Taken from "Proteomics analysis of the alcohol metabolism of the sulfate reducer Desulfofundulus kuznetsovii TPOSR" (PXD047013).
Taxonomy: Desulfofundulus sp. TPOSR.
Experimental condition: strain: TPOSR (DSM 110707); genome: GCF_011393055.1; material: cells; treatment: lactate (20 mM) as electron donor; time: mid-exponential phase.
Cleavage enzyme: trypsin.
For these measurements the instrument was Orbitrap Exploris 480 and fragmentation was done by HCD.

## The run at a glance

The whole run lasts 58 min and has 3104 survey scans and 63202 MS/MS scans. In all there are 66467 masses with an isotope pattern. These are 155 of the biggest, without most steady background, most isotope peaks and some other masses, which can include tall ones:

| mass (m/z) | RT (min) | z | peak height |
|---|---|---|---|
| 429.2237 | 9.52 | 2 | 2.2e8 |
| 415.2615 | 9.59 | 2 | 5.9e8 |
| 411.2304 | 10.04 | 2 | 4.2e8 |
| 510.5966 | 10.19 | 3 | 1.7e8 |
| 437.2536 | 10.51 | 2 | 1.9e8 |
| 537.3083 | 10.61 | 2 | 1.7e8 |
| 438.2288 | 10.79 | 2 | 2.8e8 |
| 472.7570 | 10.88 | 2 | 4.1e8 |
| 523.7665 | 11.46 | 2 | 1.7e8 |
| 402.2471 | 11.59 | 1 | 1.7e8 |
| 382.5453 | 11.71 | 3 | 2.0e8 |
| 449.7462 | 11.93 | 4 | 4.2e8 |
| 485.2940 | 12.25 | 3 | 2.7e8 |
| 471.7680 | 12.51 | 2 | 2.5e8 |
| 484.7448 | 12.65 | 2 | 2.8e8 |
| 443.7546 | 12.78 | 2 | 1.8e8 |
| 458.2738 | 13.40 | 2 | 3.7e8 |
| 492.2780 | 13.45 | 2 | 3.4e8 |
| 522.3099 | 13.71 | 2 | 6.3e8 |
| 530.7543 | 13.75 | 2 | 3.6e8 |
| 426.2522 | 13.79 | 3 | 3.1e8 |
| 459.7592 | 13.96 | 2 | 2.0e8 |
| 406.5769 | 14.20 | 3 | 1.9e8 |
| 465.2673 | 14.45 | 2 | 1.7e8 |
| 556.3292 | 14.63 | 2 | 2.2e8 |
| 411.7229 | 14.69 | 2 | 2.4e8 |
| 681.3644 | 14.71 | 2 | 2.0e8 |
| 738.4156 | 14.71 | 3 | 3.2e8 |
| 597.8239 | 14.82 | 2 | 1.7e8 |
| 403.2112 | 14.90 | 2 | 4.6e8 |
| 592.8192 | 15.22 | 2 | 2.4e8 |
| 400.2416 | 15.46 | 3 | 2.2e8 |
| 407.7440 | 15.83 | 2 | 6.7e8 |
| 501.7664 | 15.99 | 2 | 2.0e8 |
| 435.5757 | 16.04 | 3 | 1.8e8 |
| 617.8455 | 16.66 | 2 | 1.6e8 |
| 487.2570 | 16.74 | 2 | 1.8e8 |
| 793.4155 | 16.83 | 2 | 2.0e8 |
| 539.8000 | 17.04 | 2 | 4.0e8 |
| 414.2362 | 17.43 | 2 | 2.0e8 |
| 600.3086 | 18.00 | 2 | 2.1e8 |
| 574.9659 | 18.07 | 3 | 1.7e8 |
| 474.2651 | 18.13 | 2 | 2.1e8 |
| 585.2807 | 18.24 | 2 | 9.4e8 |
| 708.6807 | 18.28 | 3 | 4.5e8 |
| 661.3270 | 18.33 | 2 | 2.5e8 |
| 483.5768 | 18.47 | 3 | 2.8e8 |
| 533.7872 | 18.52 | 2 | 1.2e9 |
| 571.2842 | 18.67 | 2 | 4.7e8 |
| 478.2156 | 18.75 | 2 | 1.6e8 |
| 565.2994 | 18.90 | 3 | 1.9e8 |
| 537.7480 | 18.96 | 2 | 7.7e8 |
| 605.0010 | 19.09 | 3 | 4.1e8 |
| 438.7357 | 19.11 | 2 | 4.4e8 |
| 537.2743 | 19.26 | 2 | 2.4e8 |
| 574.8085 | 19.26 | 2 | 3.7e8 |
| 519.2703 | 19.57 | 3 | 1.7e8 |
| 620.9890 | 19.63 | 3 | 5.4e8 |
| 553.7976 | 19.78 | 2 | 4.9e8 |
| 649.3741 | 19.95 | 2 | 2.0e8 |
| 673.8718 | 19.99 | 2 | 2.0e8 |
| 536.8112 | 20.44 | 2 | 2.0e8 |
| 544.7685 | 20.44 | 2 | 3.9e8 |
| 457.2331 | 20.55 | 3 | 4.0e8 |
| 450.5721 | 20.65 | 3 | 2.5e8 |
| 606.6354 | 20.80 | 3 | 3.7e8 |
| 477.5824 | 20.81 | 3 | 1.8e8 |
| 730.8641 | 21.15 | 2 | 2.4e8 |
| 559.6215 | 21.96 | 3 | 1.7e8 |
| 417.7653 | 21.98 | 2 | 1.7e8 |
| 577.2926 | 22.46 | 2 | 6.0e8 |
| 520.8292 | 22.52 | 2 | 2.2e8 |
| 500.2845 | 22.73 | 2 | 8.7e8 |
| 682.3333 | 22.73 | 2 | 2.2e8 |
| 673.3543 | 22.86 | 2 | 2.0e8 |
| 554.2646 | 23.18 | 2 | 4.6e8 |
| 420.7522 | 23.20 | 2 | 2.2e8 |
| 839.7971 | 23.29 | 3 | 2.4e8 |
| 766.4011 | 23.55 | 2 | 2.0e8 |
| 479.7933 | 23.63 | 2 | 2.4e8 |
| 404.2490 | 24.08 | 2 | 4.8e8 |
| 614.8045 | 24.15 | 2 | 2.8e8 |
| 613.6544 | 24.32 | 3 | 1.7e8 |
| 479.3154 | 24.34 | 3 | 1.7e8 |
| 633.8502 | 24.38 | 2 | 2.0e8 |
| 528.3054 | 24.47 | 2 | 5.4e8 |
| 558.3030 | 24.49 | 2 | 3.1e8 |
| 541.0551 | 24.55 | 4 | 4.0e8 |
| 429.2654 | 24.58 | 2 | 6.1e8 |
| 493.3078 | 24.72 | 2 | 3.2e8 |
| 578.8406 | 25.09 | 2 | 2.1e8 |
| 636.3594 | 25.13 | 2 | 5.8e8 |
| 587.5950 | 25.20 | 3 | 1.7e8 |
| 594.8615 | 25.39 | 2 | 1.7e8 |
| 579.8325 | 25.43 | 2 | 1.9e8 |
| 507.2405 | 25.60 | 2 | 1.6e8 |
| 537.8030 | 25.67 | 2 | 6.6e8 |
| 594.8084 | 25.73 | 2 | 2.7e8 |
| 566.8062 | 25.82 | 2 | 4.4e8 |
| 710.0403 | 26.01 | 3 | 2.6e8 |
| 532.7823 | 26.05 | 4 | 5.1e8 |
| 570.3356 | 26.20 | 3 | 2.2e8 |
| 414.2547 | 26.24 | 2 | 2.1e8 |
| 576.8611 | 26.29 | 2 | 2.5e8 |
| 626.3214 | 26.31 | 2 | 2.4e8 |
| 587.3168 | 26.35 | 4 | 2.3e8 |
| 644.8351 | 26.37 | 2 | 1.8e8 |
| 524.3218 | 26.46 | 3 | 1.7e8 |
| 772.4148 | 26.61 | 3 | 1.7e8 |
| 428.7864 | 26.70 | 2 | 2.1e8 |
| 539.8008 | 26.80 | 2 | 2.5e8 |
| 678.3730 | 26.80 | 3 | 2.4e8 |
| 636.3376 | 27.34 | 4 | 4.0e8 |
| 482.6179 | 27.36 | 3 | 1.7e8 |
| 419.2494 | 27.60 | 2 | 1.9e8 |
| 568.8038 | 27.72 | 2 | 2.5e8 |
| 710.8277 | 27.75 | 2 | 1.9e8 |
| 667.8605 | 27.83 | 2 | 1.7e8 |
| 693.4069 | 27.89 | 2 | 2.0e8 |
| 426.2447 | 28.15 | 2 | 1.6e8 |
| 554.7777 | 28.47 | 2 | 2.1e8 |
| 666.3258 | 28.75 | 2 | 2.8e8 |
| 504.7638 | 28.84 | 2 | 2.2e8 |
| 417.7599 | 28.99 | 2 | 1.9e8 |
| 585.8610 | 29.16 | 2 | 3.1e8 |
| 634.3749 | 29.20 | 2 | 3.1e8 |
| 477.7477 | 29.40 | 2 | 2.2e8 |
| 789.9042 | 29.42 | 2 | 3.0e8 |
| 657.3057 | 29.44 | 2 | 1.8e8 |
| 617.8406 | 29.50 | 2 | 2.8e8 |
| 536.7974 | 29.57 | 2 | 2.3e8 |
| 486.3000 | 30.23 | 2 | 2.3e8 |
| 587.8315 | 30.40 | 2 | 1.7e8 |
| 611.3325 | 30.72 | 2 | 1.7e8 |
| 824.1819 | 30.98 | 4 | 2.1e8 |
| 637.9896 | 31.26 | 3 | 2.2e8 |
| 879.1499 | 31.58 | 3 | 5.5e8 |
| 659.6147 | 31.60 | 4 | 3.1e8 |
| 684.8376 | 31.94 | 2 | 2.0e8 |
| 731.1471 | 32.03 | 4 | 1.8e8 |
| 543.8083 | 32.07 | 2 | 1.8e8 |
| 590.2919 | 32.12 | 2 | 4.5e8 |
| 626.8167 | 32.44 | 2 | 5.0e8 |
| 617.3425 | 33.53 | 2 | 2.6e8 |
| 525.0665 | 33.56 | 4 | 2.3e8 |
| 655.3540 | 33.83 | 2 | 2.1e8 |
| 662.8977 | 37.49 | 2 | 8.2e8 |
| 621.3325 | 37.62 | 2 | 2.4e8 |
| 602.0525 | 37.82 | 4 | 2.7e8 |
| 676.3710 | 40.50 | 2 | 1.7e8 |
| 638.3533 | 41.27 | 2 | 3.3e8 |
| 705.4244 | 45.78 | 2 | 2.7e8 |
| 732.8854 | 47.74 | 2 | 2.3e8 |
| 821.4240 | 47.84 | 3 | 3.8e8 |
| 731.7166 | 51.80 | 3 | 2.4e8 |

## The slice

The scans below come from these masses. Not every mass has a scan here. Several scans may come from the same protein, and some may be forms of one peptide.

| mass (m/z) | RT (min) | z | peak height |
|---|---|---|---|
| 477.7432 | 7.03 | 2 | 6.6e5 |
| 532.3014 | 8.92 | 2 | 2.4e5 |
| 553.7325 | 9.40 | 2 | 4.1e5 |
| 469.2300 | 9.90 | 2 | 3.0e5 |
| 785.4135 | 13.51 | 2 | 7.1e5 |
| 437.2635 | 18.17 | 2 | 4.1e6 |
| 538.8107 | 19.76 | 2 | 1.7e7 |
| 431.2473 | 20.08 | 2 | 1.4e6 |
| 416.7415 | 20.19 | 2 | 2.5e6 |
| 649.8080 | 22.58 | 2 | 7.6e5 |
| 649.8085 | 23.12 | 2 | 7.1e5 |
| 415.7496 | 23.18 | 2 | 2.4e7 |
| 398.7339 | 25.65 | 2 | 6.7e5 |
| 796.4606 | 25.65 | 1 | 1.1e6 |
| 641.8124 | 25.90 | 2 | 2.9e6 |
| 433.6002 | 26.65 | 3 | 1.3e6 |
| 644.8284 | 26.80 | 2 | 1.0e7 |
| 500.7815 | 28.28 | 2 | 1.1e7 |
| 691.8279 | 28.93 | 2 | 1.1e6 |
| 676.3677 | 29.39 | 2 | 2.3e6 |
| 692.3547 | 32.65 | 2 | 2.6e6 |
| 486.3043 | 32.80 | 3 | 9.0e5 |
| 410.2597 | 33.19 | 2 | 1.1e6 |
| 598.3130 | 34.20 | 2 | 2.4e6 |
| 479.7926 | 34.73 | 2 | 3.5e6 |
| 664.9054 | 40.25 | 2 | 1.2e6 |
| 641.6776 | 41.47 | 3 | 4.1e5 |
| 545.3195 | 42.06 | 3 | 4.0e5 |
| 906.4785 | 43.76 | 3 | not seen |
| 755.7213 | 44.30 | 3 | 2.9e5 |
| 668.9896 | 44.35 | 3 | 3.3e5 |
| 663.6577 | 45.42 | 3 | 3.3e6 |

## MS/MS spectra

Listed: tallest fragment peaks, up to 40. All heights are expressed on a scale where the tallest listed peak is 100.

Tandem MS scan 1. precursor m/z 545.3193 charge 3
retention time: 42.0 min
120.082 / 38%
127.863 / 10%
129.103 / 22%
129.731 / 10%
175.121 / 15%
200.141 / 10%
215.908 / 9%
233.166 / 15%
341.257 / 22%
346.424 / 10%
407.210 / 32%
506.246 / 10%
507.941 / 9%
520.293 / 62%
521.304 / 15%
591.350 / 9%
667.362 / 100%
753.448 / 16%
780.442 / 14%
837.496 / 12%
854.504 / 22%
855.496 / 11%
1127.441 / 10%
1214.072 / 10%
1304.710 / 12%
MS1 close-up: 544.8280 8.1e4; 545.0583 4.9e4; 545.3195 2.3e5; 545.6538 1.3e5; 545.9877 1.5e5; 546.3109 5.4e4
Peak annotations: 175.12 [y1 +R] | 407.21 [y3 +MT] | 520.29 [y4 +L] | 667.36 [y5 +F] | 780.44 [y6 +L] | 341.26 [b3 +KLV] | 753.45 [b7] | 854.50 [b8 +T] | 120.08 [imm(F)]
Leading candidate: KLVPSIDTLFLMTR - high, 99%
Source protein: Phosphopantetheine adenylyltransferase (coaD, A0A1M6KGP6, Desulfofundulus thermosubterraneus)

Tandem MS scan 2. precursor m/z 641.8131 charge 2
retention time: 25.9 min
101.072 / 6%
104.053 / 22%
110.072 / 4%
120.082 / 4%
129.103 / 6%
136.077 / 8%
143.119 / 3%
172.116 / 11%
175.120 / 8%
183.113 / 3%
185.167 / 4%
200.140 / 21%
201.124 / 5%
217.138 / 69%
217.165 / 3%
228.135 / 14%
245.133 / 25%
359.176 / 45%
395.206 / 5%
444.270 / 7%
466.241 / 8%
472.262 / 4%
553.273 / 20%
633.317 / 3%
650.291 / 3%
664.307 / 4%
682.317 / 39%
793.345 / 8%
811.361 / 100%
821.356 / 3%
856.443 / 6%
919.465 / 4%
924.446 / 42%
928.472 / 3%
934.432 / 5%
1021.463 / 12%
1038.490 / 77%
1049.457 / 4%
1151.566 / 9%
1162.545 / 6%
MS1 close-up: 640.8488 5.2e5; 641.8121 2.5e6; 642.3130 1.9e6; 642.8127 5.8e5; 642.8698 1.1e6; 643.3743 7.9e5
Peak annotations: 175.12 [y1 +R] | 395.21 [y3 +GY] | 466.24 [y4 +A] | 553.27 [y5 +S] | 682.32 [y6 +E] | 811.36 [y7 +E] | 924.45 [y8 +I] | 1038.49 [y9 +N] | 1151.57 [y10 +L] | 245.13 [b2 +ML] | 359.18 [b3 +N] | 472.26 [b4 +I] | 664.31 [y6-H2O] | 793.35 [y7-H2O] | 1021.46 [y9-NH3] | 217.14 [a2] | 200.14 [internal LN-CO] | 228.14 [internal LN] | 104.05 [imm(M)] | 136.08 [imm(Y)]
Leading candidate: MLNIEESAGYR - high, 99%
Source protein: DUF4351 domain-containing protein (SAMN02745219_02153, A0A1M6HZT2, Desulfofundulus thermosubterraneus)

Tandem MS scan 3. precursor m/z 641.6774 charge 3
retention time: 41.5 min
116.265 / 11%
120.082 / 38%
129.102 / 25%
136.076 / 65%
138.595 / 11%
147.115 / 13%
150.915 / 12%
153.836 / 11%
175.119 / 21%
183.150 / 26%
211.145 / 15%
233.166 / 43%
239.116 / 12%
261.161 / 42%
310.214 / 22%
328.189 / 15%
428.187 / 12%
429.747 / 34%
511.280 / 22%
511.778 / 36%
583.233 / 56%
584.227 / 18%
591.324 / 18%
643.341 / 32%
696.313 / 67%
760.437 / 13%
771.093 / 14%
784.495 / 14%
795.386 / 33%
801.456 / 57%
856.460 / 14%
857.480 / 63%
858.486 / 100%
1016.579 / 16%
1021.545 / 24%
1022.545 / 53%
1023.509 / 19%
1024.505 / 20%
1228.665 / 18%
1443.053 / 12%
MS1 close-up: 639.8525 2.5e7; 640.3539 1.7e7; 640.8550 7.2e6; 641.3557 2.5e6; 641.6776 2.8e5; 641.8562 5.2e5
Peak annotations: 147.12 [y1 +K] | 591.32 [y5] | 801.46 [y7 +PL] | 583.23 [b5] | 696.31 [b6 +L] | 795.39 [b7 +V] | 1023.51 [b9 +LD] | 129.10 [y1-H2O] | 310.21 [internal VPL] | 328.19 [internal VLD] | 1024.51 [b9 iso1]
Leading candidate: HMENALVLDVPLVVDMK - fairly high, 90%
Source protein: DNA polymerase I (polA, A0A1M6FAG6, Desulfofundulus thermosubterraneus)

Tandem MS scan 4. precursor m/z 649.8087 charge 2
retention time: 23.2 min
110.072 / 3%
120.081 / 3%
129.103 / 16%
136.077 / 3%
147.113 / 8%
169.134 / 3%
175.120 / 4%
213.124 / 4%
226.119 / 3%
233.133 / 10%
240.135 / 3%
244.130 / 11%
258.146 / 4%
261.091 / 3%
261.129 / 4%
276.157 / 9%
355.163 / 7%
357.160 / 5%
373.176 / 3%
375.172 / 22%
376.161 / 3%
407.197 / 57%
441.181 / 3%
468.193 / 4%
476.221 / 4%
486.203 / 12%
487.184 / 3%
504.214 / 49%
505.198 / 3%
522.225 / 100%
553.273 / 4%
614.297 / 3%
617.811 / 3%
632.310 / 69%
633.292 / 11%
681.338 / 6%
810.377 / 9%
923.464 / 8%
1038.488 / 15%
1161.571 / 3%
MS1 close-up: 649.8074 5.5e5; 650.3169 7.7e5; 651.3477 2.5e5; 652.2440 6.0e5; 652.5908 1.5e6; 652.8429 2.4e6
Relative to scan 2, the neutral mass is about 15.99 Da heavier. Shared peaks include scan 2's y1, y5 and y9. Shifted by that mass: that scan's b2 to 261.13, b3 to 375.17.
Peak annotations: 175.12 [y1 +R] | 553.27 [y5] | 1038.49 [y9] | 261.13 [b2 +M[Oxidation]L] | 375.17 [b3 +N] | 357.16 [b3-H2O] | 233.13 [a2] | 617.81 [precursor-CH4SO++] | 136.08 [imm(Y)]
Leading candidate: M[Oxidation]LNIEESAGYR - fairly high, 85%; else M[Oxidation]LNEIESAGYR - very low, 5%
The order of two neighbouring residues is in doubt.
Source protein: DUF4351 domain-containing protein (SAMN02745219_02153, A0A1M6HZT2, Desulfofundulus thermosubterraneus)

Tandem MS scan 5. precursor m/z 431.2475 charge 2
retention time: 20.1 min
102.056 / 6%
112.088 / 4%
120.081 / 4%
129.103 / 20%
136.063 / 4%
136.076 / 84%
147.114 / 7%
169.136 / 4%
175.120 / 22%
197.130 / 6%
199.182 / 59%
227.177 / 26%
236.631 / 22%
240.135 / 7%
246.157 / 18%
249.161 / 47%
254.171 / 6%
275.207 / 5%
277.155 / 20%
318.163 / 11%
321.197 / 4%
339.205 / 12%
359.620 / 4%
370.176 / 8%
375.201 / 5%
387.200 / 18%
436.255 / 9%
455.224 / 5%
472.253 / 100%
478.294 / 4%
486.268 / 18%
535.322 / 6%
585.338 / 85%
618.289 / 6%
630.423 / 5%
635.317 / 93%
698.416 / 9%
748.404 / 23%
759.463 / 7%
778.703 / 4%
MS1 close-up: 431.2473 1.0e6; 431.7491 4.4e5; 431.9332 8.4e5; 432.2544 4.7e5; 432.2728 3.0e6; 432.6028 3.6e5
Peak annotations: 175.12 [y1 +R] | 246.16 [y2 +A] | 375.20 [y3 +E] | 472.25 [y4 +P] | 236.63 [y4++] | 635.32 [y5 +Y] | 318.16 [y5++] | 748.40 [y6 +L] | 227.18 [b2 +LL] | 455.22 [y4-NH3] | 618.29 [y5-NH3] | 199.18 [a2] | 249.16 [internal LY-CO] | 277.16 [internal LY] | 102.06 [imm(E)] | 112.09 [imm(R-NH3)] | 136.08 [imm(Y)]
Leading candidate: LLYPEAR - high, 99%
Source protein: DNA-binding transcriptional regulator, LysR family (SAMN02745219_00444, A0A1M6BM66, Desulfofundulus thermosubterraneus)

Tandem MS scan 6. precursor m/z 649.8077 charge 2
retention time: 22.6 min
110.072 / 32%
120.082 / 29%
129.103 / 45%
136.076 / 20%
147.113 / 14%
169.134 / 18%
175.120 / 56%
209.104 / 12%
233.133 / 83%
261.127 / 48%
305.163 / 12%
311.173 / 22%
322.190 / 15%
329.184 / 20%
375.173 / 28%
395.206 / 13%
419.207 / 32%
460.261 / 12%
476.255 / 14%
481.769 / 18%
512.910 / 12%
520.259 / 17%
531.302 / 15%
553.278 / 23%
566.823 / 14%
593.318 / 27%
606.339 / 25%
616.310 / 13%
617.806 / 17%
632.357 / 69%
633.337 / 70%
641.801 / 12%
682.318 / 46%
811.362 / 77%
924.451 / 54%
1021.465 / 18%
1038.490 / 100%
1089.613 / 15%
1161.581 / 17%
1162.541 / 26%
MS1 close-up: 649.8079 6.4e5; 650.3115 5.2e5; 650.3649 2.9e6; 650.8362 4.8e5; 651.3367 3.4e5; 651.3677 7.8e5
Same precursor as scan 4. Recurring here: scan 4's b2, b3, y1, y5 and y9.
Peak annotations: 175.12 [y1 +R] | 395.21 [y3 +GY] | 553.28 [y5 +SA] | 682.32 [y6 +E] | 811.36 [y7 +E] | 924.45 [y8 +I] | 1038.49 [y9 +N] | 261.13 [b2 +M[Oxidation]L] | 375.17 [b3 +N] | 1021.47 [y9-NH3] | 311.17 [b3-CH4SO] | 233.13 [a2] | 617.81 [precursor-CH4SO++] | 136.08 [imm(Y)]
Leading candidate: M[Oxidation]LNIEESAGYR - high, 99%
Source protein: DUF4351 domain-containing protein (SAMN02745219_02153, A0A1M6HZT2, Desulfofundulus thermosubterraneus)

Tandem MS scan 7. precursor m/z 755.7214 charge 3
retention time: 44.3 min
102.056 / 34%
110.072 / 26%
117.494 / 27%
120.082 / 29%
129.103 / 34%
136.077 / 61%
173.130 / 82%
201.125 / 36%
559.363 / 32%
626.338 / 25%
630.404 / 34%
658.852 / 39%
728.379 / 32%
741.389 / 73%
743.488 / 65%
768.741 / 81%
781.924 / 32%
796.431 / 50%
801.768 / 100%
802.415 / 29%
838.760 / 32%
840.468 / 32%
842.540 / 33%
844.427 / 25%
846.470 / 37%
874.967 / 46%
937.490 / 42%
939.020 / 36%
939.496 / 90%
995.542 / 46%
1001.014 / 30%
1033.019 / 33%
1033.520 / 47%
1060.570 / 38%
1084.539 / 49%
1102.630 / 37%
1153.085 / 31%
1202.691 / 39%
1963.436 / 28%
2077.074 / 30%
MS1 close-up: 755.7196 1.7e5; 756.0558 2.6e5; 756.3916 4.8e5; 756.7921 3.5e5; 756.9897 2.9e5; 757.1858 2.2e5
Peak annotations: 559.36 [y5] | 630.40 [y6 +A] | 743.49 [y7 +L] | 842.54 [y8 +V] | 1102.63 [y10 +EM] | 846.47 [y15++] | 1033.02 [y18++ +DEE] | 201.13 [b2 +VT] | 129.10 [y1-H2O] | 173.13 [a2] | 102.06 [imm(E)] | 1033.52 [y18++ iso1]
Leading candidate: VTDEETM[Oxidation]EIVEMVLAGKLNK - fairly high, 85%
Source protein: Acetylglutamate kinase (argB, A0A1M6J1V5, Desulfofundulus thermosubterraneus)

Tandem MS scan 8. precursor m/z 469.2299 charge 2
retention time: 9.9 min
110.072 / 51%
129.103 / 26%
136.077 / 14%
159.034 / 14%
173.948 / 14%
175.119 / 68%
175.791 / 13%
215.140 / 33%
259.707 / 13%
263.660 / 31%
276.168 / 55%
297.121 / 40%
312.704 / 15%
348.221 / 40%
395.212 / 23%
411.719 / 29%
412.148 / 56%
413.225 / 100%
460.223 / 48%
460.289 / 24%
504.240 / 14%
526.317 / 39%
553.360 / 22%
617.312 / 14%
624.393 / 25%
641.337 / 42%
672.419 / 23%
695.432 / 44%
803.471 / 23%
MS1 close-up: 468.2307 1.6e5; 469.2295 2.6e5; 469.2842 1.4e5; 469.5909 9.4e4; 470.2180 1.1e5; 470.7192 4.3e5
Peak annotations: 175.12 [y1 +R] | 276.17 [y2 +T] | 413.23 [y3 +H] | 526.32 [y4 +I] | 263.66 [y4++] | 641.34 [y5 +D] | 297.12 [b3 +[Gln->pyro-Glu]-QGQ] | 412.15 [b4 +D] | 395.21 [y3-H2O] | 460.22 [precursor-H2O++] | 110.07 [imm(H)]
Leading candidate: [Gln->pyro-Glu]-QGQDIHTR - high, 99%
Source protein: DNA polymerase I (polA, A0A1M6FAG6, Desulfofundulus thermosubterraneus)

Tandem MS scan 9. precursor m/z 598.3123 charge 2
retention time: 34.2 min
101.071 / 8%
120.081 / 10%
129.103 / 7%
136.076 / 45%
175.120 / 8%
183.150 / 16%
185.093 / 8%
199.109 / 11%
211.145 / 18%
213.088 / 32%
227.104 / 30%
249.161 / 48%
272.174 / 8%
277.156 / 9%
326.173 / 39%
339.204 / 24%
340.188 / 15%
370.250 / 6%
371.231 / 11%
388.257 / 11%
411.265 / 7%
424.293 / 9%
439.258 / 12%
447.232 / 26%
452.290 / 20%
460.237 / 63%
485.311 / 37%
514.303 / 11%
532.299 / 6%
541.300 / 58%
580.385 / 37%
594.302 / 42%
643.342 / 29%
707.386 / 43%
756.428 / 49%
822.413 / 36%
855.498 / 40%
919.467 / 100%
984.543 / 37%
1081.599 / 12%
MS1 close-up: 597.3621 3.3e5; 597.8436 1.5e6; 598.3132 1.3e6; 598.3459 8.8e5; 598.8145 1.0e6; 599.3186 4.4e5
Peak annotations: 175.12 [y1 +R] | 447.23 [y4 +SAN] | 594.30 [y5 +F] | 707.39 [y6 +L] | 822.41 [y7 +D] | 919.47 [y8 +P] | 460.24 [y8++] | 277.16 [b2 +YL] | 249.16 [a2] | 185.09 [internal PD-CO] | 213.09 [internal PD] | 326.17 [internal LPD] | 120.08 [imm(F)] | 136.08 [imm(Y)]
Leading candidate: YLPDLFSANR - high, 99%
Source protein: a variant or close relative of DNA polymerase I (polA, A0A1M6FAG6, Desulfofundulus thermosubterraneus)
Another precursor seems to contribute: LPEVLEELPR, 2+, precursor 597.84. Ions: 211.15 [b2] | 272.17 [y2] | 340.19 [b3] | 439.26 [b4] | 514.30 [y4] | 643.34 [y5] | 756.43 [y6] | 855.50 [y7] | 984.54 [y8] | 1081.60 [y9]

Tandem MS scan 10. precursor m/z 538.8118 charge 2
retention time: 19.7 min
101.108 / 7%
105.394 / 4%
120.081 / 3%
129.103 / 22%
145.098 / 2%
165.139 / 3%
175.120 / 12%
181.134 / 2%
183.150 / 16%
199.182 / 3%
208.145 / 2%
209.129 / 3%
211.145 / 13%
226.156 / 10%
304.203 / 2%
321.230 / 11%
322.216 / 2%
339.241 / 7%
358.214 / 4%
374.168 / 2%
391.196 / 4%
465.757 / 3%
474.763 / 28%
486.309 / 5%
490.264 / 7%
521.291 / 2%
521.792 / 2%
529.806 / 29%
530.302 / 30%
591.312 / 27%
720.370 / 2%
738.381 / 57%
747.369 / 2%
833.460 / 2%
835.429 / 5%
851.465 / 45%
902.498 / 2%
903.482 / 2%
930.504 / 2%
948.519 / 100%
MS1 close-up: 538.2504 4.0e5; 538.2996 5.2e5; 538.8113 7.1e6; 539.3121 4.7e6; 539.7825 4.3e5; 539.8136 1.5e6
Peak annotations: 175.12 [y1 +R] | 391.20 [y3 +SE] | 490.26 [y4 +V] | 591.31 [y5 +T] | 738.38 [y6 +F] | 851.47 [y7 +L] | 948.52 [y8 +P] | 474.76 [y8++] | 226.16 [b2 +KP] | 339.24 [b3 +L] | 486.31 [b4 +F] | 902.50 [b8] | 374.17 [y3-NH3] | 720.37 [y6-H2O] | 833.46 [y7-H2O] | 930.50 [y8-H2O] | 465.76 [y8-H2O++] | 208.15 [b2-H2O] | 209.13 [b2-NH3] | 321.23 [b3-H2O] | 322.22 [b3-NH3] | 101.11 [a1] | 529.81 [precursor-H2O++] | 530.30 [precursor-NH3++] | 183.15 [internal PL-CO] | 211.15 [internal PL] | 358.21 [internal PLF] | 120.08 [imm(F)]
Leading candidate: KPLFTVSER - high, 99%
Source protein: Phosphopantetheine adenylyltransferase (coaD, A0A1M6KGP6, Desulfofundulus thermosubterraneus)

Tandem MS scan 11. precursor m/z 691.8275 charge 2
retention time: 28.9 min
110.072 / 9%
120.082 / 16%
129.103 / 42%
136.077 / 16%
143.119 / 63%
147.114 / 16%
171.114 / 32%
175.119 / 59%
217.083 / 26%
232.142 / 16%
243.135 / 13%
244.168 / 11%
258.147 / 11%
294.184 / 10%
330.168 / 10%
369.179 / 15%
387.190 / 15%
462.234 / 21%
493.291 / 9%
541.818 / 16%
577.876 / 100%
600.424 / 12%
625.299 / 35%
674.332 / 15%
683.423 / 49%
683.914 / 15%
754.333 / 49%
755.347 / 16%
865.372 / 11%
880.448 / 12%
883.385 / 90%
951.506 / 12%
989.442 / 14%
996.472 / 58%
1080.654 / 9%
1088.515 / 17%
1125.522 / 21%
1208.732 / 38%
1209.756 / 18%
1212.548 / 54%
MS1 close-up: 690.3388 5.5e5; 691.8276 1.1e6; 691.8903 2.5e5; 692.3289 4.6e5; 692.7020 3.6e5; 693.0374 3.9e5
Peak annotations: 175.12 [y1 +R] | 232.14 [y2 +G] | 462.23 [y4 +TE] | 625.30 [y5 +Y] | 883.39 [y7 +EE] | 996.47 [y8 +L] | 1125.52 [y9 +E] | 1212.55 [y10 +S] | 171.11 [b2 +GI] | 258.15 [b3 +S] | 387.19 [b4 +E] | 865.37 [y7-H2O] | 369.18 [b4-H2O] | 143.12 [a2] | 217.08 [internal SE] | 243.14 [internal EL] | 330.17 [internal ISE] | 136.08 [imm(Y)]
Leading candidate: GISELEEYTEGR - high, 99%
Source protein: DNA polymerase I (polA, A0A1M6FAG6, Desulfofundulus thermosubterraneus)

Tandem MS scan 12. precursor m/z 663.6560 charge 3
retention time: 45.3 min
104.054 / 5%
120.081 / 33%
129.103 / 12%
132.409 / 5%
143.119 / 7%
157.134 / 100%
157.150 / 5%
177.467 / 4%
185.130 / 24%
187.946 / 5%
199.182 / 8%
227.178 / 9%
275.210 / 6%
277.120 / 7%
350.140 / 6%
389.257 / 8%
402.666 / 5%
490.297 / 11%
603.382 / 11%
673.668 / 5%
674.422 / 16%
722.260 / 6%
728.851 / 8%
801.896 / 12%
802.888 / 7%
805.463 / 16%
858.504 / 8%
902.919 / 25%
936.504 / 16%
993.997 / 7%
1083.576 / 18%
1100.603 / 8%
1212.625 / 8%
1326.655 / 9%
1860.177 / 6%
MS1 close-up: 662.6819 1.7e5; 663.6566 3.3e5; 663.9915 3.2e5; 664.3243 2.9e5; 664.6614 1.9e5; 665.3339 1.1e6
Peak annotations: 275.21 [y2 +KK] | 389.26 [y3 +N] | 490.30 [y4 +T] | 603.38 [y5 +L] | 674.42 [y6 +A] | 805.46 [y7 +M] | 936.50 [y8 +M] | 1083.58 [y9 +F] | 1212.63 [y10 +E] | 1326.66 [y11 +N] | 801.90 [y13++ +FE] | 902.92 [y15++ +SD] | 185.13 [b2 +AI] | 129.10 [y1-H2O] | 157.13 [a2] | 277.12 [internal FE] | 104.05 [imm(M)] | 120.08 [imm(F)]
Leading candidate: AISDFENEFMMALTNKK - high, 99%
Source protein: Phosphopantetheine adenylyltransferase (coaD, A0A1M6KGP6, Desulfofundulus thermosubterraneus)

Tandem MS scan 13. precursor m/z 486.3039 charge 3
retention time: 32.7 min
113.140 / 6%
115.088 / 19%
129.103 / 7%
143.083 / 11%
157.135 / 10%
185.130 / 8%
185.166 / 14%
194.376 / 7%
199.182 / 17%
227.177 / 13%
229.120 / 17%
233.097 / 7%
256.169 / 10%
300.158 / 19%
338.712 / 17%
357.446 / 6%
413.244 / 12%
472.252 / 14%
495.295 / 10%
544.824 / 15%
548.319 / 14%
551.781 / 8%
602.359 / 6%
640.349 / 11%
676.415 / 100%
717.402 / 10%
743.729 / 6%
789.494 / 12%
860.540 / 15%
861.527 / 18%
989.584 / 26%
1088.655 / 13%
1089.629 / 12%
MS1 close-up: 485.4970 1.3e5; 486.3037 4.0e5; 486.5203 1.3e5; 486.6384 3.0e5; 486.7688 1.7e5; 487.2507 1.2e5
Peak annotations: 676.42 [y5] | 338.71 [y5++] | 789.49 [y6 +L] | 860.54 [y7 +A] | 989.58 [y8 +E] | 495.30 [y8++] | 1088.66 [y9 +V] | 544.82 [y9++] | 143.08 [b2 +AA] | 256.17 [b3 +I] | 129.10 [y1-H2O] | 115.09 [a2] | 157.14 [internal AI-CO] | 185.13 [internal AI] | 199.18 [internal IL-CO] | 227.18 [internal IL] | 229.12 [internal VE] | 300.16 [internal VEA] | 413.24 [internal LVEA]
Leading candidate: AAILVEALPYIRK - high, 99%
Source protein: Acetylglutamate kinase (argB, A0A1M6J1V5, Desulfofundulus thermosubterraneus)

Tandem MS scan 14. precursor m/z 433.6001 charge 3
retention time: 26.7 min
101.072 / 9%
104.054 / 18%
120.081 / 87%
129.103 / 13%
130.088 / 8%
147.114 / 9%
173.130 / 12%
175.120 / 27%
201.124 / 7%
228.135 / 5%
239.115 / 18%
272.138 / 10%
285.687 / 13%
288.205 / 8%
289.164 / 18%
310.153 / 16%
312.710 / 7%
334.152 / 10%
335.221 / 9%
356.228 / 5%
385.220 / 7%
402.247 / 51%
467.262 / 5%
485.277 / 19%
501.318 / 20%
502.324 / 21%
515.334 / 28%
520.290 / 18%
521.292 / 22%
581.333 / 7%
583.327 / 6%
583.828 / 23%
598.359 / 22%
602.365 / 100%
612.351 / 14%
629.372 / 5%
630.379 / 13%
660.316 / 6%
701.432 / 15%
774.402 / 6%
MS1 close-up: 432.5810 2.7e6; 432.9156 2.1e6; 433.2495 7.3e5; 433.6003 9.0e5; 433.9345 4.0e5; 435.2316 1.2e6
Peak annotations: 175.12 [y1 +R] | 289.16 [y2 +N] | 402.25 [y3 +I] | 515.33 [y4 +L] | 602.37 [y5 +S] | 701.43 [y6 +V] | 228.14 [b2 +LN] | 356.23 [b3 +K] | 485.28 [b4 +E] | 598.36 [b5 +I] | 272.14 [y2-NH3] | 385.22 [y3-NH3] | 467.26 [b4-H2O] | 581.33 [b5-NH3] | 173.13 [internal SL-CO] | 201.12 [internal SL]
Leading candidate: LNKEIVSLINR - high, 99%
Source protein: Acetylglutamate kinase (argB, A0A1M6J1V5, Desulfofundulus thermosubterraneus)
Another precursor seems to contribute: THAPLFQNVLR, 3+, precursor 432.58. Ions: 239.12 [b2] | 288.21 [y2] | 310.15 [b3] | 501.32 [y4] | 520.29 [b5] | 629.37 [y5]

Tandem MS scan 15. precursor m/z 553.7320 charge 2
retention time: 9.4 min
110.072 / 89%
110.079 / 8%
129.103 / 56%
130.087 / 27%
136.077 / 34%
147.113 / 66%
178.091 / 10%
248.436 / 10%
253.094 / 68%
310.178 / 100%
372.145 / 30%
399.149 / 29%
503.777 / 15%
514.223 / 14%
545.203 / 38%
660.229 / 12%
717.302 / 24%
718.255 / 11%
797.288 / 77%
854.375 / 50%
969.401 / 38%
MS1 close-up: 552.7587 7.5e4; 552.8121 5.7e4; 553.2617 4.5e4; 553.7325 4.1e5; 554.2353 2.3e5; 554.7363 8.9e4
Peak annotations: 147.11 [y1 +K] | 310.18 [y2 +Y] | 854.38 [y6] | 969.40 [y7 +D] | 253.09 [b2 +HD] | 797.29 [b6] | 399.15 [b6++] | 129.10 [y1-H2O] | 130.09 [y1-NH3] | 372.15 [b3-H2O] | 545.20 [internal DHYE] | 110.07 [imm(H)] | 136.08 [imm(Y)]
Leading candidate: HDHYEDYK - high, 99%
Source protein: DNA polymerase I (polA, A0A1M6FAG6, Desulfofundulus thermosubterraneus)

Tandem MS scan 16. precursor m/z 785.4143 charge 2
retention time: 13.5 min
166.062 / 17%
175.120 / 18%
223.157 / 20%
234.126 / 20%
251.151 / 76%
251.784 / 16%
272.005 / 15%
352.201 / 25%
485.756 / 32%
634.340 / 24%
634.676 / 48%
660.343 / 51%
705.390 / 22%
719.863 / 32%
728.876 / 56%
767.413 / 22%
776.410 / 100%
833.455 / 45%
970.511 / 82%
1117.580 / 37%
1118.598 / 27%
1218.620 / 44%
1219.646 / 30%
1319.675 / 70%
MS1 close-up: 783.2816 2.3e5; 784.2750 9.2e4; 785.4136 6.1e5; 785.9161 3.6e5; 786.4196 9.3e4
Peak annotations: 175.12 [y1 +R] | 705.39 [y7] | 833.46 [y8 +Q] | 970.51 [y9 +H] | 485.76 [y9++] | 1117.58 [y10 +F] | 1218.62 [y11 +T] | 1319.68 [y12 +T] | 660.34 [y12++] | 728.88 [y13++ +H] | 251.15 [b2 +LH] | 352.20 [b3 +T] | 719.86 [y13-H2O++] | 1219.65 [b11-H2O] | 223.16 [a2] | 776.41 [precursor-H2O++]
Leading candidate: LHTTFHQTVTATGR - high, 99%
Source protein: DNA polymerase I (polA, A0A1M6FAG6, Desulfofundulus thermosubterraneus)

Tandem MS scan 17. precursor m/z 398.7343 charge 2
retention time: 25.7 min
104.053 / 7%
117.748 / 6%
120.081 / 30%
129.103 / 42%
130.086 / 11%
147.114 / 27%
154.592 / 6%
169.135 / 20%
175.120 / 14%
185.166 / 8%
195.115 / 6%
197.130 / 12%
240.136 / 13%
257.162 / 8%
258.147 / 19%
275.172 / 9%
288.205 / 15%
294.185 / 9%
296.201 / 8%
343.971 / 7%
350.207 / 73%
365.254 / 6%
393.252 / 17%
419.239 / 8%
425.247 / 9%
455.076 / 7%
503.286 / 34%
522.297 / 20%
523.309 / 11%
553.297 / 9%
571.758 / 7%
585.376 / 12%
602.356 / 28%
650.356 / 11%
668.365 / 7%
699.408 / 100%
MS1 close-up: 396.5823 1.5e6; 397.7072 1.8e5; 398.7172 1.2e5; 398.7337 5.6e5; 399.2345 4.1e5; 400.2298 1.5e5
Peak annotations: 147.11 [y1 +K] | 275.17 [y2 +Q] | 503.29 [y4 +VE] | 602.36 [y5 +V] | 699.41 [y6 +P] | 350.21 [y6++] | 195.12 [b2 +PP] | 294.19 [b3 +V] | 393.25 [b4 +V] | 522.30 [b5 +E] | 650.36 [b6 +Q] | 129.10 [y1-H2O] | 130.09 [y1-NH3] | 257.16 [y2-H2O] | 258.15 [y2-NH3] | 169.14 [internal PV-CO] | 197.13 [internal PV] | 296.20 [internal PVV]
Leading candidate: PPVVEQK - high, 99%
Source protein: Phosphopantetheine adenylyltransferase (coaD, A0A1M6KGP6, Desulfofundulus thermosubterraneus)

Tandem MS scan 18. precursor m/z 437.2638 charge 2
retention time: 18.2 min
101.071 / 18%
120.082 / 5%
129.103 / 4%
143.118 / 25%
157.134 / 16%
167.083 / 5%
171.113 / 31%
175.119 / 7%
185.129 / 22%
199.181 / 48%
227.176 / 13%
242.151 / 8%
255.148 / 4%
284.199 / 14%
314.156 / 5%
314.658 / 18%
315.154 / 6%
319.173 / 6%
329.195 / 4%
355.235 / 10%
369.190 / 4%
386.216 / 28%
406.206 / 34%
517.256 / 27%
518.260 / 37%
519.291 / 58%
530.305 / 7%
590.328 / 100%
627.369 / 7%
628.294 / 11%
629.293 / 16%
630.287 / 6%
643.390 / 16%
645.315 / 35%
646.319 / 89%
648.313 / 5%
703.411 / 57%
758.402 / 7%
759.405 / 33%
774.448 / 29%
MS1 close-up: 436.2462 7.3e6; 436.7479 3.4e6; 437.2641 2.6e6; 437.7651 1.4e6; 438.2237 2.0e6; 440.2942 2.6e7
Peak annotations: 175.12 [y1 +R] | 319.17 [y3 +GS] | 406.21 [y4 +S] | 519.29 [y5 +L] | 590.33 [y6 +A] | 703.41 [y7 +I] | 774.45 [y8 +A] | 171.11 [b2 +VA] | 284.20 [b3 +I] | 355.24 [b4 +A] | 143.12 [a2] | 157.13 [internal AI-CO] | 185.13 [internal AI]
Leading candidate: VAIALSGSR - high, 99%
Source protein: DNA polymerase I (polA, A0A1M6FAG6, Desulfofundulus thermosubterraneus)

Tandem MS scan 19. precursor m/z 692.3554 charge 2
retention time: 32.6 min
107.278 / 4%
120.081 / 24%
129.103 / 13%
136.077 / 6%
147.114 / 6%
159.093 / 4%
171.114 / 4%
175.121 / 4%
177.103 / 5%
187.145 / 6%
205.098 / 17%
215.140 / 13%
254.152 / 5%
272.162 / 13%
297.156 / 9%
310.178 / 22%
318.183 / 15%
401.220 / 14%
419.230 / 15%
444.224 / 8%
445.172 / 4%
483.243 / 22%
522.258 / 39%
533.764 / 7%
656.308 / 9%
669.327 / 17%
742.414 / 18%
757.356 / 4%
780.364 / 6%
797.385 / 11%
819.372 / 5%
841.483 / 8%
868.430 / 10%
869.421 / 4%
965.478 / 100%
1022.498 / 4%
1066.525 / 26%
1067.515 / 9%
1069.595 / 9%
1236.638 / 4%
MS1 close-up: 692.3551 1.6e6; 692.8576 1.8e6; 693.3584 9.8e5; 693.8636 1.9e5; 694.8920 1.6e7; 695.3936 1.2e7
Peak annotations: 147.11 [y1 +K] | 310.18 [y2 +Y] | 522.26 [y4 +PD] | 669.33 [y5 +F] | 797.39 [y6 +Q] | 868.43 [y7 +A] | 965.48 [y8 +P] | 483.24 [y8++] | 1066.53 [y9 +T] | 533.76 [y9++] | 1236.64 [y11 +GI] | 205.10 [b2 +FG] | 318.18 [b3 +I] | 419.23 [b4 +T] | 129.10 [y1-H2O] | 780.36 [y6-NH3] | 401.22 [b4-H2O] | 177.10 [a2] | 171.11 [internal GI] | 187.15 [internal IT-CO] | 215.14 [internal IT] | 254.15 [internal GIT-H2O] | 272.16 [internal GIT] | 297.16 [internal PAQ] | 444.22 [internal PAQF] | 656.31 [internal PAQFPD] | 120.08 [imm(F)] | 136.08 [imm(Y)]
Leading candidate: FGITPAQFPDYK - high, 99%
Source protein: DNA polymerase I (polA, A0A1M6FAG6, Desulfofundulus thermosubterraneus)

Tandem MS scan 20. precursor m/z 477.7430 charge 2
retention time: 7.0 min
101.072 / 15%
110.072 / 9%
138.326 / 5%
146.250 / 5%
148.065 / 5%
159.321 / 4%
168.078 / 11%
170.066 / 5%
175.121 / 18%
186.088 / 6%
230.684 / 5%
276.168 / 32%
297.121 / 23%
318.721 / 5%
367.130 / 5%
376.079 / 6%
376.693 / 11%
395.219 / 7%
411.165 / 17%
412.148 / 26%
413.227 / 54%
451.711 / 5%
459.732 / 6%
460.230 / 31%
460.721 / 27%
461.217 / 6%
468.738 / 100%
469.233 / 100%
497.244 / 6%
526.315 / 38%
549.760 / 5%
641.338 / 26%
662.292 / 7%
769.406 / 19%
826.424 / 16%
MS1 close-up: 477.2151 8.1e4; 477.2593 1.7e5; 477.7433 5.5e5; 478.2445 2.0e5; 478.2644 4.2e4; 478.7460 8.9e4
Relative to scan 8, this peptide measures about 17.03 Da heavier. Recurring here: scan 8's y1, y2, y3, y4 and y5.
Peak annotations: 175.12 [y1 +R] | 276.17 [y2 +T] | 413.23 [y3 +H] | 526.32 [y4 +I] | 641.34 [y5 +D] | 769.41 [y6 +Q] | 826.42 [y7 +G] | 186.09 [b2 +QG] | 395.22 [y3-H2O] | 376.69 [y6-NH3++] | 168.08 [b2-H2O] | 297.12 [b3-NH3] | 411.17 [b4-H2O] | 412.15 [b4-NH3] | 662.29 [b6-NH3] | 101.07 [a1] | 468.74 [precursor-H2O++] | 469.23 [precursor-NH3++] | 110.07 [imm(H)]
Leading candidate: QGQDIHTR - high, 99%
Source protein: DNA polymerase I (polA, A0A1M6FAG6, Desulfofundulus thermosubterraneus)

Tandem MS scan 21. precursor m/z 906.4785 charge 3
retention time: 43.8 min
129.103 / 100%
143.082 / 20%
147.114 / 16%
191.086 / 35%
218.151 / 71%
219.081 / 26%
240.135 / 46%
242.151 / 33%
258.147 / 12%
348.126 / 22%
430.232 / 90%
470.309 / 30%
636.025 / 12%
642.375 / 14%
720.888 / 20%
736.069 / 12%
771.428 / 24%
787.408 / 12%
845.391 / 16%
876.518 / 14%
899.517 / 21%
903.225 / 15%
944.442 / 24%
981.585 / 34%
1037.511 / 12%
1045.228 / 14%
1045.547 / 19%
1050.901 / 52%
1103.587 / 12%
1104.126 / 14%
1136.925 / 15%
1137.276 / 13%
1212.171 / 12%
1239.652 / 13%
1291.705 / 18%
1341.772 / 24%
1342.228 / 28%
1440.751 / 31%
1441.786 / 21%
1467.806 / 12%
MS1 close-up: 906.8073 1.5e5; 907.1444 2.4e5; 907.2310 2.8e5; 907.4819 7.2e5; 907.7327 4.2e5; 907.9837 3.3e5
Peak annotations: no ion series assigned
Leading candidate: unassigned

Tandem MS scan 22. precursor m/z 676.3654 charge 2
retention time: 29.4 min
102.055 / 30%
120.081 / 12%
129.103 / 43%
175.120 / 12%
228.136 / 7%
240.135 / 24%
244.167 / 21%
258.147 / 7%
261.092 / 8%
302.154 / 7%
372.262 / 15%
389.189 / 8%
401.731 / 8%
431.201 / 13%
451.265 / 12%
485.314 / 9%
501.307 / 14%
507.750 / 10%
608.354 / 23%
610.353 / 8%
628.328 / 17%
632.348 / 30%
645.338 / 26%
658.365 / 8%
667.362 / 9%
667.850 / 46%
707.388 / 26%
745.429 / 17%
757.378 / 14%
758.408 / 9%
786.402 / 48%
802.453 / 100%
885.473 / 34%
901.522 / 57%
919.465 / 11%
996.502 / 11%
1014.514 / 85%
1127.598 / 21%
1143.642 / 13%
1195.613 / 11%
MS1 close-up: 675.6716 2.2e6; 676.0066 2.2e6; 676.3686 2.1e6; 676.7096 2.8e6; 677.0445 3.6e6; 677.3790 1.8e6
Compared with scan 9, this peptide measures about 156.11 Da heavier. Recurring here: that scan's y1, y6 and y8.
Peak annotations: 175.12 [y1 +R] | 707.39 [y6] | 919.47 [y8 +PD] | 1195.61 [y10 +YL] | 645.34 [b5] | 667.36 [precursor-H2O++] | 667.85 [precursor-NH3++] | 120.08 [imm(F)]
Leading candidate: RYLPDLFSANR - high, 99%
Source protein: a variant or close relative of DNA polymerase I (polA, A0A1M6FAG6, Desulfofundulus thermosubterraneus)

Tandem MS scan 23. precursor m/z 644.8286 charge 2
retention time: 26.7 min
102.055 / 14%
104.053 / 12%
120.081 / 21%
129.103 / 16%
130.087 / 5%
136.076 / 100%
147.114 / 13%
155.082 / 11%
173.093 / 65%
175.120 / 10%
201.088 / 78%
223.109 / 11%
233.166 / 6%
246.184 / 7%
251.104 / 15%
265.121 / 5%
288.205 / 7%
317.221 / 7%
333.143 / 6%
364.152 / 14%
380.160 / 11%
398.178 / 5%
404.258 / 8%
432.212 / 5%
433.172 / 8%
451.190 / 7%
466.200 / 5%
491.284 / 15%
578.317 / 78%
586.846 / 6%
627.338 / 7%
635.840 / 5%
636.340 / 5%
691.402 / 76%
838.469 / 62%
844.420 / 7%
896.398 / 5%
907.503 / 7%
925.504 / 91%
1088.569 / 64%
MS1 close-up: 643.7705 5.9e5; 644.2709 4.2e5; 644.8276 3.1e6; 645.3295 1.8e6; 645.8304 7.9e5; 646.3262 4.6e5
Peak annotations: 147.11 [y1 +K] | 246.18 [y2 +V] | 317.22 [y3 +A] | 491.28 [y5 +SS] | 578.32 [y6 +S] | 691.40 [y7 +I] | 838.47 [y8 +F] | 925.50 [y9 +S] | 1088.57 [y10 +Y] | 201.09 [b2 +AE] | 364.15 [b3 +Y] | 129.10 [y1-H2O] | 130.09 [y1-NH3] | 433.17 [b4-H2O] | 173.09 [a2] | 223.11 [internal YS-CO] | 251.10 [internal YS] | 333.14 [internal SSSA] | 102.06 [imm(E)] | 120.08 [imm(F)] | 136.08 [imm(Y)]
Leading candidate: AEYSFISSSAVK - high, 99%
Source protein: Phosphopantetheine adenylyltransferase (coaD, A0A1M6KGP6, Desulfofundulus thermosubterraneus)

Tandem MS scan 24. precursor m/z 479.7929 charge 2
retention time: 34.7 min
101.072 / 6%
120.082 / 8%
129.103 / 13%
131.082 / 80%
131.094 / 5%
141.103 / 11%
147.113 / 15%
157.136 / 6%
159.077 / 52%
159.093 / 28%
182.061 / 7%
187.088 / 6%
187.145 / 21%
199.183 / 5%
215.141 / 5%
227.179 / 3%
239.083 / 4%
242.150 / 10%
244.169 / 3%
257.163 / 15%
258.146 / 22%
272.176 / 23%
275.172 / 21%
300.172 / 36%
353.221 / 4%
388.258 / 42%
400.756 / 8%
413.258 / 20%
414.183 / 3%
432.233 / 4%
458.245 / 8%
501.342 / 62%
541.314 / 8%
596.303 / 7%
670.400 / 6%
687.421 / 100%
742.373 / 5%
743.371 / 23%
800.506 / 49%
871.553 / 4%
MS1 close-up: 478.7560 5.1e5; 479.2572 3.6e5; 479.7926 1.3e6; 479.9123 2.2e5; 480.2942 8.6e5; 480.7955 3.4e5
Peak annotations: 147.11 [y1 +K] | 275.17 [y2 +Q] | 388.26 [y3 +L] | 501.34 [y4 +L] | 687.42 [y5 +W] | 800.51 [y6 +L] | 400.76 [y6++] | 871.55 [y7 +A] | 159.08 [b2 +SA] | 458.25 [b4 +LW] | 129.10 [y1-H2O] | 257.16 [y2-H2O] | 258.15 [y2-NH3] | 670.40 [y5-NH3] | 131.08 [a2] | 244.17 [a3] | 242.15 [internal LQ] | 272.18 [internal LW-CO] | 300.17 [internal LW] | 413.26 [internal LWL] | 541.31 [internal WLLQ] | 101.07 [imm(Q)] | 159.09 [imm(W)]
Leading candidate: SALWLLQK - high, 99%
Source protein: DNA polymerase I (polA, A0A1M6FAG6, Desulfofundulus thermosubterraneus)

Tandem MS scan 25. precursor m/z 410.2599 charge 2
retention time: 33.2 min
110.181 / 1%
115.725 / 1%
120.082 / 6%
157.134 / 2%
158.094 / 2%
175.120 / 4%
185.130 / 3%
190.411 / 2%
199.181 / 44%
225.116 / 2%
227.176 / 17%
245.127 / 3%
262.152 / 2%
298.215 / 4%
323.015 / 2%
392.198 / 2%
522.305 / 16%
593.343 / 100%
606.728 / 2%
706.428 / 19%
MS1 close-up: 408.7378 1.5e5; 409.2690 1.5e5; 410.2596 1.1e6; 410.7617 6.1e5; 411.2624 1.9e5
Peak annotations: 175.12 [y1 +R] | 262.15 [y2 +S] | 522.31 [y4 +LF] | 593.34 [y5 +A] | 706.43 [y6 +L] | 227.18 [b2 +LL] | 298.22 [b3 +A] | 158.09 [y1-NH3] | 245.13 [y2-NH3] | 392.20 [y3-NH3] | 199.18 [a2] | 157.13 [internal LA-CO] | 185.13 [internal LA] | 120.08 [imm(F)]
Leading candidate: LLALFSR - high, 99%
Source protein: DNA polymerase I (polA, A0A1M6FAG6, Desulfofundulus thermosubterraneus)

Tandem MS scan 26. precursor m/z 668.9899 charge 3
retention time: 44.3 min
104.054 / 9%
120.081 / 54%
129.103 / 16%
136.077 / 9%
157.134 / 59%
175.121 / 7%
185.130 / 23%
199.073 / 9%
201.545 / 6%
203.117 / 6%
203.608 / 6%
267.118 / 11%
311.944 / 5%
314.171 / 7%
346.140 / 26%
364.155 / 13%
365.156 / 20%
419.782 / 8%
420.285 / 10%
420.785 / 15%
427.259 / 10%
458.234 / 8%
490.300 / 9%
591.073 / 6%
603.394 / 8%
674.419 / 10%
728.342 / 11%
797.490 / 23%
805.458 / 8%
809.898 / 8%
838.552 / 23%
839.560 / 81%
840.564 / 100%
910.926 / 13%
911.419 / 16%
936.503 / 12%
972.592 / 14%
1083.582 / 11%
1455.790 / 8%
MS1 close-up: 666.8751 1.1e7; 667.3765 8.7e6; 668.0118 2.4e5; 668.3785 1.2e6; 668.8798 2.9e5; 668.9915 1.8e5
Compared with scan 12, the neutral mass is about 16.00 Da heavier. Recurring here: that scan's b2, y4, y5, y6 and y7. Moved by the same mass, divided by the ion's charge: scan 12's y13++ to 809.90, y15++ to 910.93.
Peak annotations: 490.30 [y4] | 603.39 [y5 +L] | 674.42 [y6 +A] | 805.46 [y7 +M] | 809.90 [y13++] | 910.93 [y15++ +SD] | 185.13 [b2 +AI] | 129.10 [y1-H2O] | 157.13 [a2] | 104.05 [imm(M)] | 120.08 [imm(F)]
Leading candidate: AISDFENEFM[Oxidation]MALTNKK - medium, 75%; else AISDFENEFMM[Oxidation]ALTNKK - very low, 10%
Positional isomers that this scan does not fully resolve.
Source protein: Phosphopantetheine adenylyltransferase (coaD, A0A1M6KGP6, Desulfofundulus thermosubterraneus)

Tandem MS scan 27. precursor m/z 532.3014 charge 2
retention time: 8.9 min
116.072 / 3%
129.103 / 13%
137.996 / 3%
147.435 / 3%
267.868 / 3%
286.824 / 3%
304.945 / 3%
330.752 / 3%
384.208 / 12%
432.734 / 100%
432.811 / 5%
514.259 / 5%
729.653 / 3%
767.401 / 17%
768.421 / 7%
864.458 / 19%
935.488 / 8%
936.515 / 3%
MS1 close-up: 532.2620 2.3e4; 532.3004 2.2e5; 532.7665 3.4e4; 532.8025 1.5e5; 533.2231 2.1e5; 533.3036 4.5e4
Peak annotations: 116.07 [y1 +P] | 767.40 [y7] | 384.21 [y7++] | 864.46 [y8 +P] | 432.73 [y8++] | 935.49 [y9 +A]
Leading candidate: KAPPTERPAP - fairly high, 90%
Source protein: DNA-binding transcriptional regulator, LysR family (SAMN02745219_00444, A0A1M6BM66, Desulfofundulus thermosubterraneus)

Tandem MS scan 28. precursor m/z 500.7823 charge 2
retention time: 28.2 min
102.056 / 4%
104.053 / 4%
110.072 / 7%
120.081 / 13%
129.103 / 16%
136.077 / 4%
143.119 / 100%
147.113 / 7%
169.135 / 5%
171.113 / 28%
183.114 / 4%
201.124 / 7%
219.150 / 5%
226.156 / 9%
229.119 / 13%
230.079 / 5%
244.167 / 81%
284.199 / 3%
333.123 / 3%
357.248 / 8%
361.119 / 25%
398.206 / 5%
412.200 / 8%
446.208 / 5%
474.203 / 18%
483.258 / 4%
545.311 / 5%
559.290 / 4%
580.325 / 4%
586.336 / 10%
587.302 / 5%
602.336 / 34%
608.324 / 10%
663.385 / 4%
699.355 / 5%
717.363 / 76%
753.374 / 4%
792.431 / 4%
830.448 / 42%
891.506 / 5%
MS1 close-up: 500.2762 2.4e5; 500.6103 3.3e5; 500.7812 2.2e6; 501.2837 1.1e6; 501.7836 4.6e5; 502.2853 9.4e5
Peak annotations: 147.11 [y1 +K] | 244.17 [y2 +P] | 357.25 [y3 +I] | 545.31 [y5 +GM] | 602.34 [y6 +G] | 717.36 [y7 +D] | 830.45 [y8 +I] | 171.11 [b2 +GI] | 284.20 [b3 +I] | 129.10 [y1-H2O] | 226.16 [y2-H2O] | 699.36 [y7-H2O] | 143.12 [a2] | 201.12 [internal ID-CO] | 229.12 [internal ID] | 230.08 [internal DGG] | 361.12 [internal DGGM] | 104.05 [imm(M)]
Leading candidate: GIIDGGMIPK - high, 99%
Source protein: Acetylglutamate kinase (argB, A0A1M6J1V5, Desulfofundulus thermosubterraneus)

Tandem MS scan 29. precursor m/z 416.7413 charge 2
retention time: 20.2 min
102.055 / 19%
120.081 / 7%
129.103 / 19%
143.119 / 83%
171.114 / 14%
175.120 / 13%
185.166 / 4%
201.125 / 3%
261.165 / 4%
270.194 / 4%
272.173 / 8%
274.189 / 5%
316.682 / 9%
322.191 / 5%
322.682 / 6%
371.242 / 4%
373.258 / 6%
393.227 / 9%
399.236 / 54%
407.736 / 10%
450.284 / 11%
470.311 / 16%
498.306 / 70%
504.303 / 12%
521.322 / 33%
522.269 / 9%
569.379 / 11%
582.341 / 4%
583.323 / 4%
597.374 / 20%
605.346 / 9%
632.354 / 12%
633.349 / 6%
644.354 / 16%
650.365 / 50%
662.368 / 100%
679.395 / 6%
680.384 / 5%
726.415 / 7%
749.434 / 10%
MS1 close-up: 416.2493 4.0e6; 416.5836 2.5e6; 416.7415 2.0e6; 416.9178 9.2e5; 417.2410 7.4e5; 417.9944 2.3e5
Peak annotations: 175.12 [y1 +R] | 274.19 [y2 +V] | 373.26 [y3 +V] | 504.30 [y4 +M] | 605.35 [y5 +T] | 662.37 [y6 +G] | 171.11 [b2 +GI] | 644.35 [y6-H2O] | 322.68 [y6-H2O++] | 143.12 [a2] | 407.74 [precursor-H2O++]
Leading candidate: GIGTMVVR - high, 99%
Source protein: Acetylglutamate kinase (argB, A0A1M6J1V5, Desulfofundulus thermosubterraneus)
Another precursor seems to contribute: RLEVVEAFRK, 3+, precursor 416.25. Ions: 270.19 [b2] | 399.24 [b3] | 450.28 [y3] | 498.31 [b4] | 521.32 [y4] | 597.37 [b5] | 650.37 [y5] | 726.42 [b6] | 749.43 [y6]

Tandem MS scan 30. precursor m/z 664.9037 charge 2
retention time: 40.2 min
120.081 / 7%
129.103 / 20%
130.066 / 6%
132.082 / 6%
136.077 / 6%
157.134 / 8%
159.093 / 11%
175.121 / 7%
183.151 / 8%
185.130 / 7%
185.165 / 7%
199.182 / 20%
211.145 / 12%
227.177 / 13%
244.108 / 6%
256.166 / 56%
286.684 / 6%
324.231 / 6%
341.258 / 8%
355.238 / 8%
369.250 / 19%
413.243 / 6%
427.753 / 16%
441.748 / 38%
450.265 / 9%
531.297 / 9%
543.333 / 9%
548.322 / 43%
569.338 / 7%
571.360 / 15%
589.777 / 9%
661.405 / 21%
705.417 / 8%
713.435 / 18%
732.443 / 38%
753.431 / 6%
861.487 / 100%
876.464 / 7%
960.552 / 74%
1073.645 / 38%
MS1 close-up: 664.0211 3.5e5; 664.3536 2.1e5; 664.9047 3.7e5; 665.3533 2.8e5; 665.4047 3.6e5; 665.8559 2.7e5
Against scan 13, the neutral mass is about 128.10 Da lighter. The peaks in common include scan 13's b3. Shifted by that mass: that scan's y5 to 548.32 (y4 here), y6 to 661.41 (y5 here), y7 to 732.44 (y6 here), y8 to 861.49 (y7 here), y9 to 960.55 (y8 here).
Peak annotations: 175.12 [y1 +R] | 548.32 [y4 +PYI] | 661.41 [y5 +L] | 732.44 [y6 +A] | 861.49 [y7 +E] | 960.55 [y8 +V] | 1073.65 [y9 +L] | 256.17 [b3 +AAI] | 369.25 [b4 +L] | 531.30 [y4-NH3] | 341.26 [a4] | 157.13 [internal AI-CO] | 183.15 [internal LP-CO] | 185.13 [internal AI] | 199.18 [internal IL-CO] | 211.15 [internal LP] | 227.18 [internal IL] | 413.24 [internal LVEA] | 136.08 [imm(Y)]
Leading candidate: AAILVEALPYIR - high, 99%
Source protein: Acetylglutamate kinase (argB, A0A1M6J1V5, Desulfofundulus thermosubterraneus)

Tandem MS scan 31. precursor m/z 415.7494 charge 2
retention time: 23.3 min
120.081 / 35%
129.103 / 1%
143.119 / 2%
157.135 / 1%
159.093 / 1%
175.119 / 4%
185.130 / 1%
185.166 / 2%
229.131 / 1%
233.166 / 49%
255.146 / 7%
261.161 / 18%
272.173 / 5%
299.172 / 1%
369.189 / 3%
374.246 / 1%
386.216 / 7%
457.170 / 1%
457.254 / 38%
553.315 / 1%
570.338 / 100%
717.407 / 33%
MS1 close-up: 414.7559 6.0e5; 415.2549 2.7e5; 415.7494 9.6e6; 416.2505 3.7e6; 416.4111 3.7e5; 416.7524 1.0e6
Peak annotations: 175.12 [y1 +R] | 272.17 [y2 +P] | 386.22 [y3 +N] | 570.34 [y5 +AL] | 717.41 [y6 +F] | 261.16 [b2 +LF] | 255.15 [y2-NH3] | 369.19 [y3-NH3] | 553.32 [y5-NH3] | 233.17 [a2] | 157.14 [internal AL-CO] | 185.13 [internal AL] | 299.17 [internal ALN] | 120.08 [imm(F)]
Leading candidate: LFALNPR - low, 50%; else LFLANPR - low, 45%
The order of two neighbouring residues is in doubt.
Source protein: ATP-binding cassette domain-containing protein (GFC01_06265, A0A6N7IPB1, Desulfofundulus thermobenzoicus), if the peptide is right

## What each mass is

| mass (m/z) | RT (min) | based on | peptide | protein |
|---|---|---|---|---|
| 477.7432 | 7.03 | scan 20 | QGQDIHTR | polA |
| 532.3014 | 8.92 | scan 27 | KAPPTERPAP | DNA-binding transcriptional regulator, LysR family (A0A1M6BM66) |
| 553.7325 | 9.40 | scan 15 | HDHYEDYK | polA |
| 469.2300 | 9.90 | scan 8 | [Gln->pyro-Glu]-QGQDIHTR | polA |
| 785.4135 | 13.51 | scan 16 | LHTTFHQTVTATGR | polA |
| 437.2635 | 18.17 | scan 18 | VAIALSGSR | polA |
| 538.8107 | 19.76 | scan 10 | KPLFTVSER | coaD |
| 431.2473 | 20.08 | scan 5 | LLYPEAR | DNA-binding transcriptional regulator, LysR family (A0A1M6BM66) |
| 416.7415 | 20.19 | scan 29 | GIGTMVVR | argB |
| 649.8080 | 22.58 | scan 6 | M[Oxidation]LNIEESAGYR | DUF4351 domain-containing protein (A0A1M6HZT2) |
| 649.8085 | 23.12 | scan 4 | M[Oxidation]LNIEESAGYR | DUF4351 domain-containing protein (A0A1M6HZT2) |
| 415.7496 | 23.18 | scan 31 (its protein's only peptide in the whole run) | LFALNPR (uncertain) | ATP-binding cassette domain-containing protein (A0A6N7IPB1), if the peptide is right (rests on one peptide) |
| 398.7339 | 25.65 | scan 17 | PPVVEQK | coaD |
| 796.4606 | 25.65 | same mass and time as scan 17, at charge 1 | PPVVEQK | coaD |
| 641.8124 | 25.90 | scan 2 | MLNIEESAGYR | DUF4351 domain-containing protein (A0A1M6HZT2) |
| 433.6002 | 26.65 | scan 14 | LNKEIVSLINR | argB |
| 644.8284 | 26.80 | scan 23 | AEYSFISSSAVK | coaD |
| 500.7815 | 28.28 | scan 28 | GIIDGGMIPK | argB |
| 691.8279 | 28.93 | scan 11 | GISELEEYTEGR | polA |
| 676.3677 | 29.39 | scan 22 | RYLPDLFSANR | a variant or close relative of polA |
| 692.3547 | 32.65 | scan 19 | FGITPAQFPDYK | polA |
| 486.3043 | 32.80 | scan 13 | AAILVEALPYIRK | argB |
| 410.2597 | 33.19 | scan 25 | LLALFSR | polA |
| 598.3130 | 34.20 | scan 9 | YLPDLFSANR | a variant or close relative of polA |
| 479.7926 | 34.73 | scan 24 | SALWLLQK | polA |
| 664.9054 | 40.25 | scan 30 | AAILVEALPYIR | argB |
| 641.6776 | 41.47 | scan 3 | HMENALVLDVPLVVDMK | polA |
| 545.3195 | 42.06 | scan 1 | KLVPSIDTLFLMTR | coaD |
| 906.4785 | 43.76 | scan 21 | unknown | - |
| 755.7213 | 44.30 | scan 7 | VTDEETM[Oxidation]EIVEMVLAGKLNK | argB |
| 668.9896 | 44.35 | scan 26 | AISDFENEFM[Oxidation]MALTNKK (site uncertain) | coaD |
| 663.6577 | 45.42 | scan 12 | AISDFENEFMMALTNKK | coaD |

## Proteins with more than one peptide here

- Scans 1, 10, 12, 17, 23 and 26: 5 peptides of Phosphopantetheine adenylyltransferase (coaD, A0A1M6KGP6, Desulfofundulus thermosubterraneus). These scans cover residues 42-50, 91-132 and 146-152 of its 167 residues.
- Scans 3, 8, 9, 11, 15, 16, 18, 19, 20, 22, 24 and 25: 11 peptides of DNA polymerase I (polA, A0A1M6FAG6, Desulfofundulus thermosubterraneus) or of its close relatives.
- Scans 5 and 27: 2 peptides of DNA-binding transcriptional regulator, LysR family (SAMN02745219_00444, A0A1M6BM66, Desulfofundulus thermosubterraneus). These scans cover residues 63-69 and 307-316 of its 316 residues.
- Scans 7, 13, 14, 28, 29 and 30: 6 peptides of Acetylglutamate kinase (argB, A0A1M6J1V5, Desulfofundulus thermosubterraneus). These scans cover residues 8-20, 87-114, 244-253 and 288-295 of its 295 residues.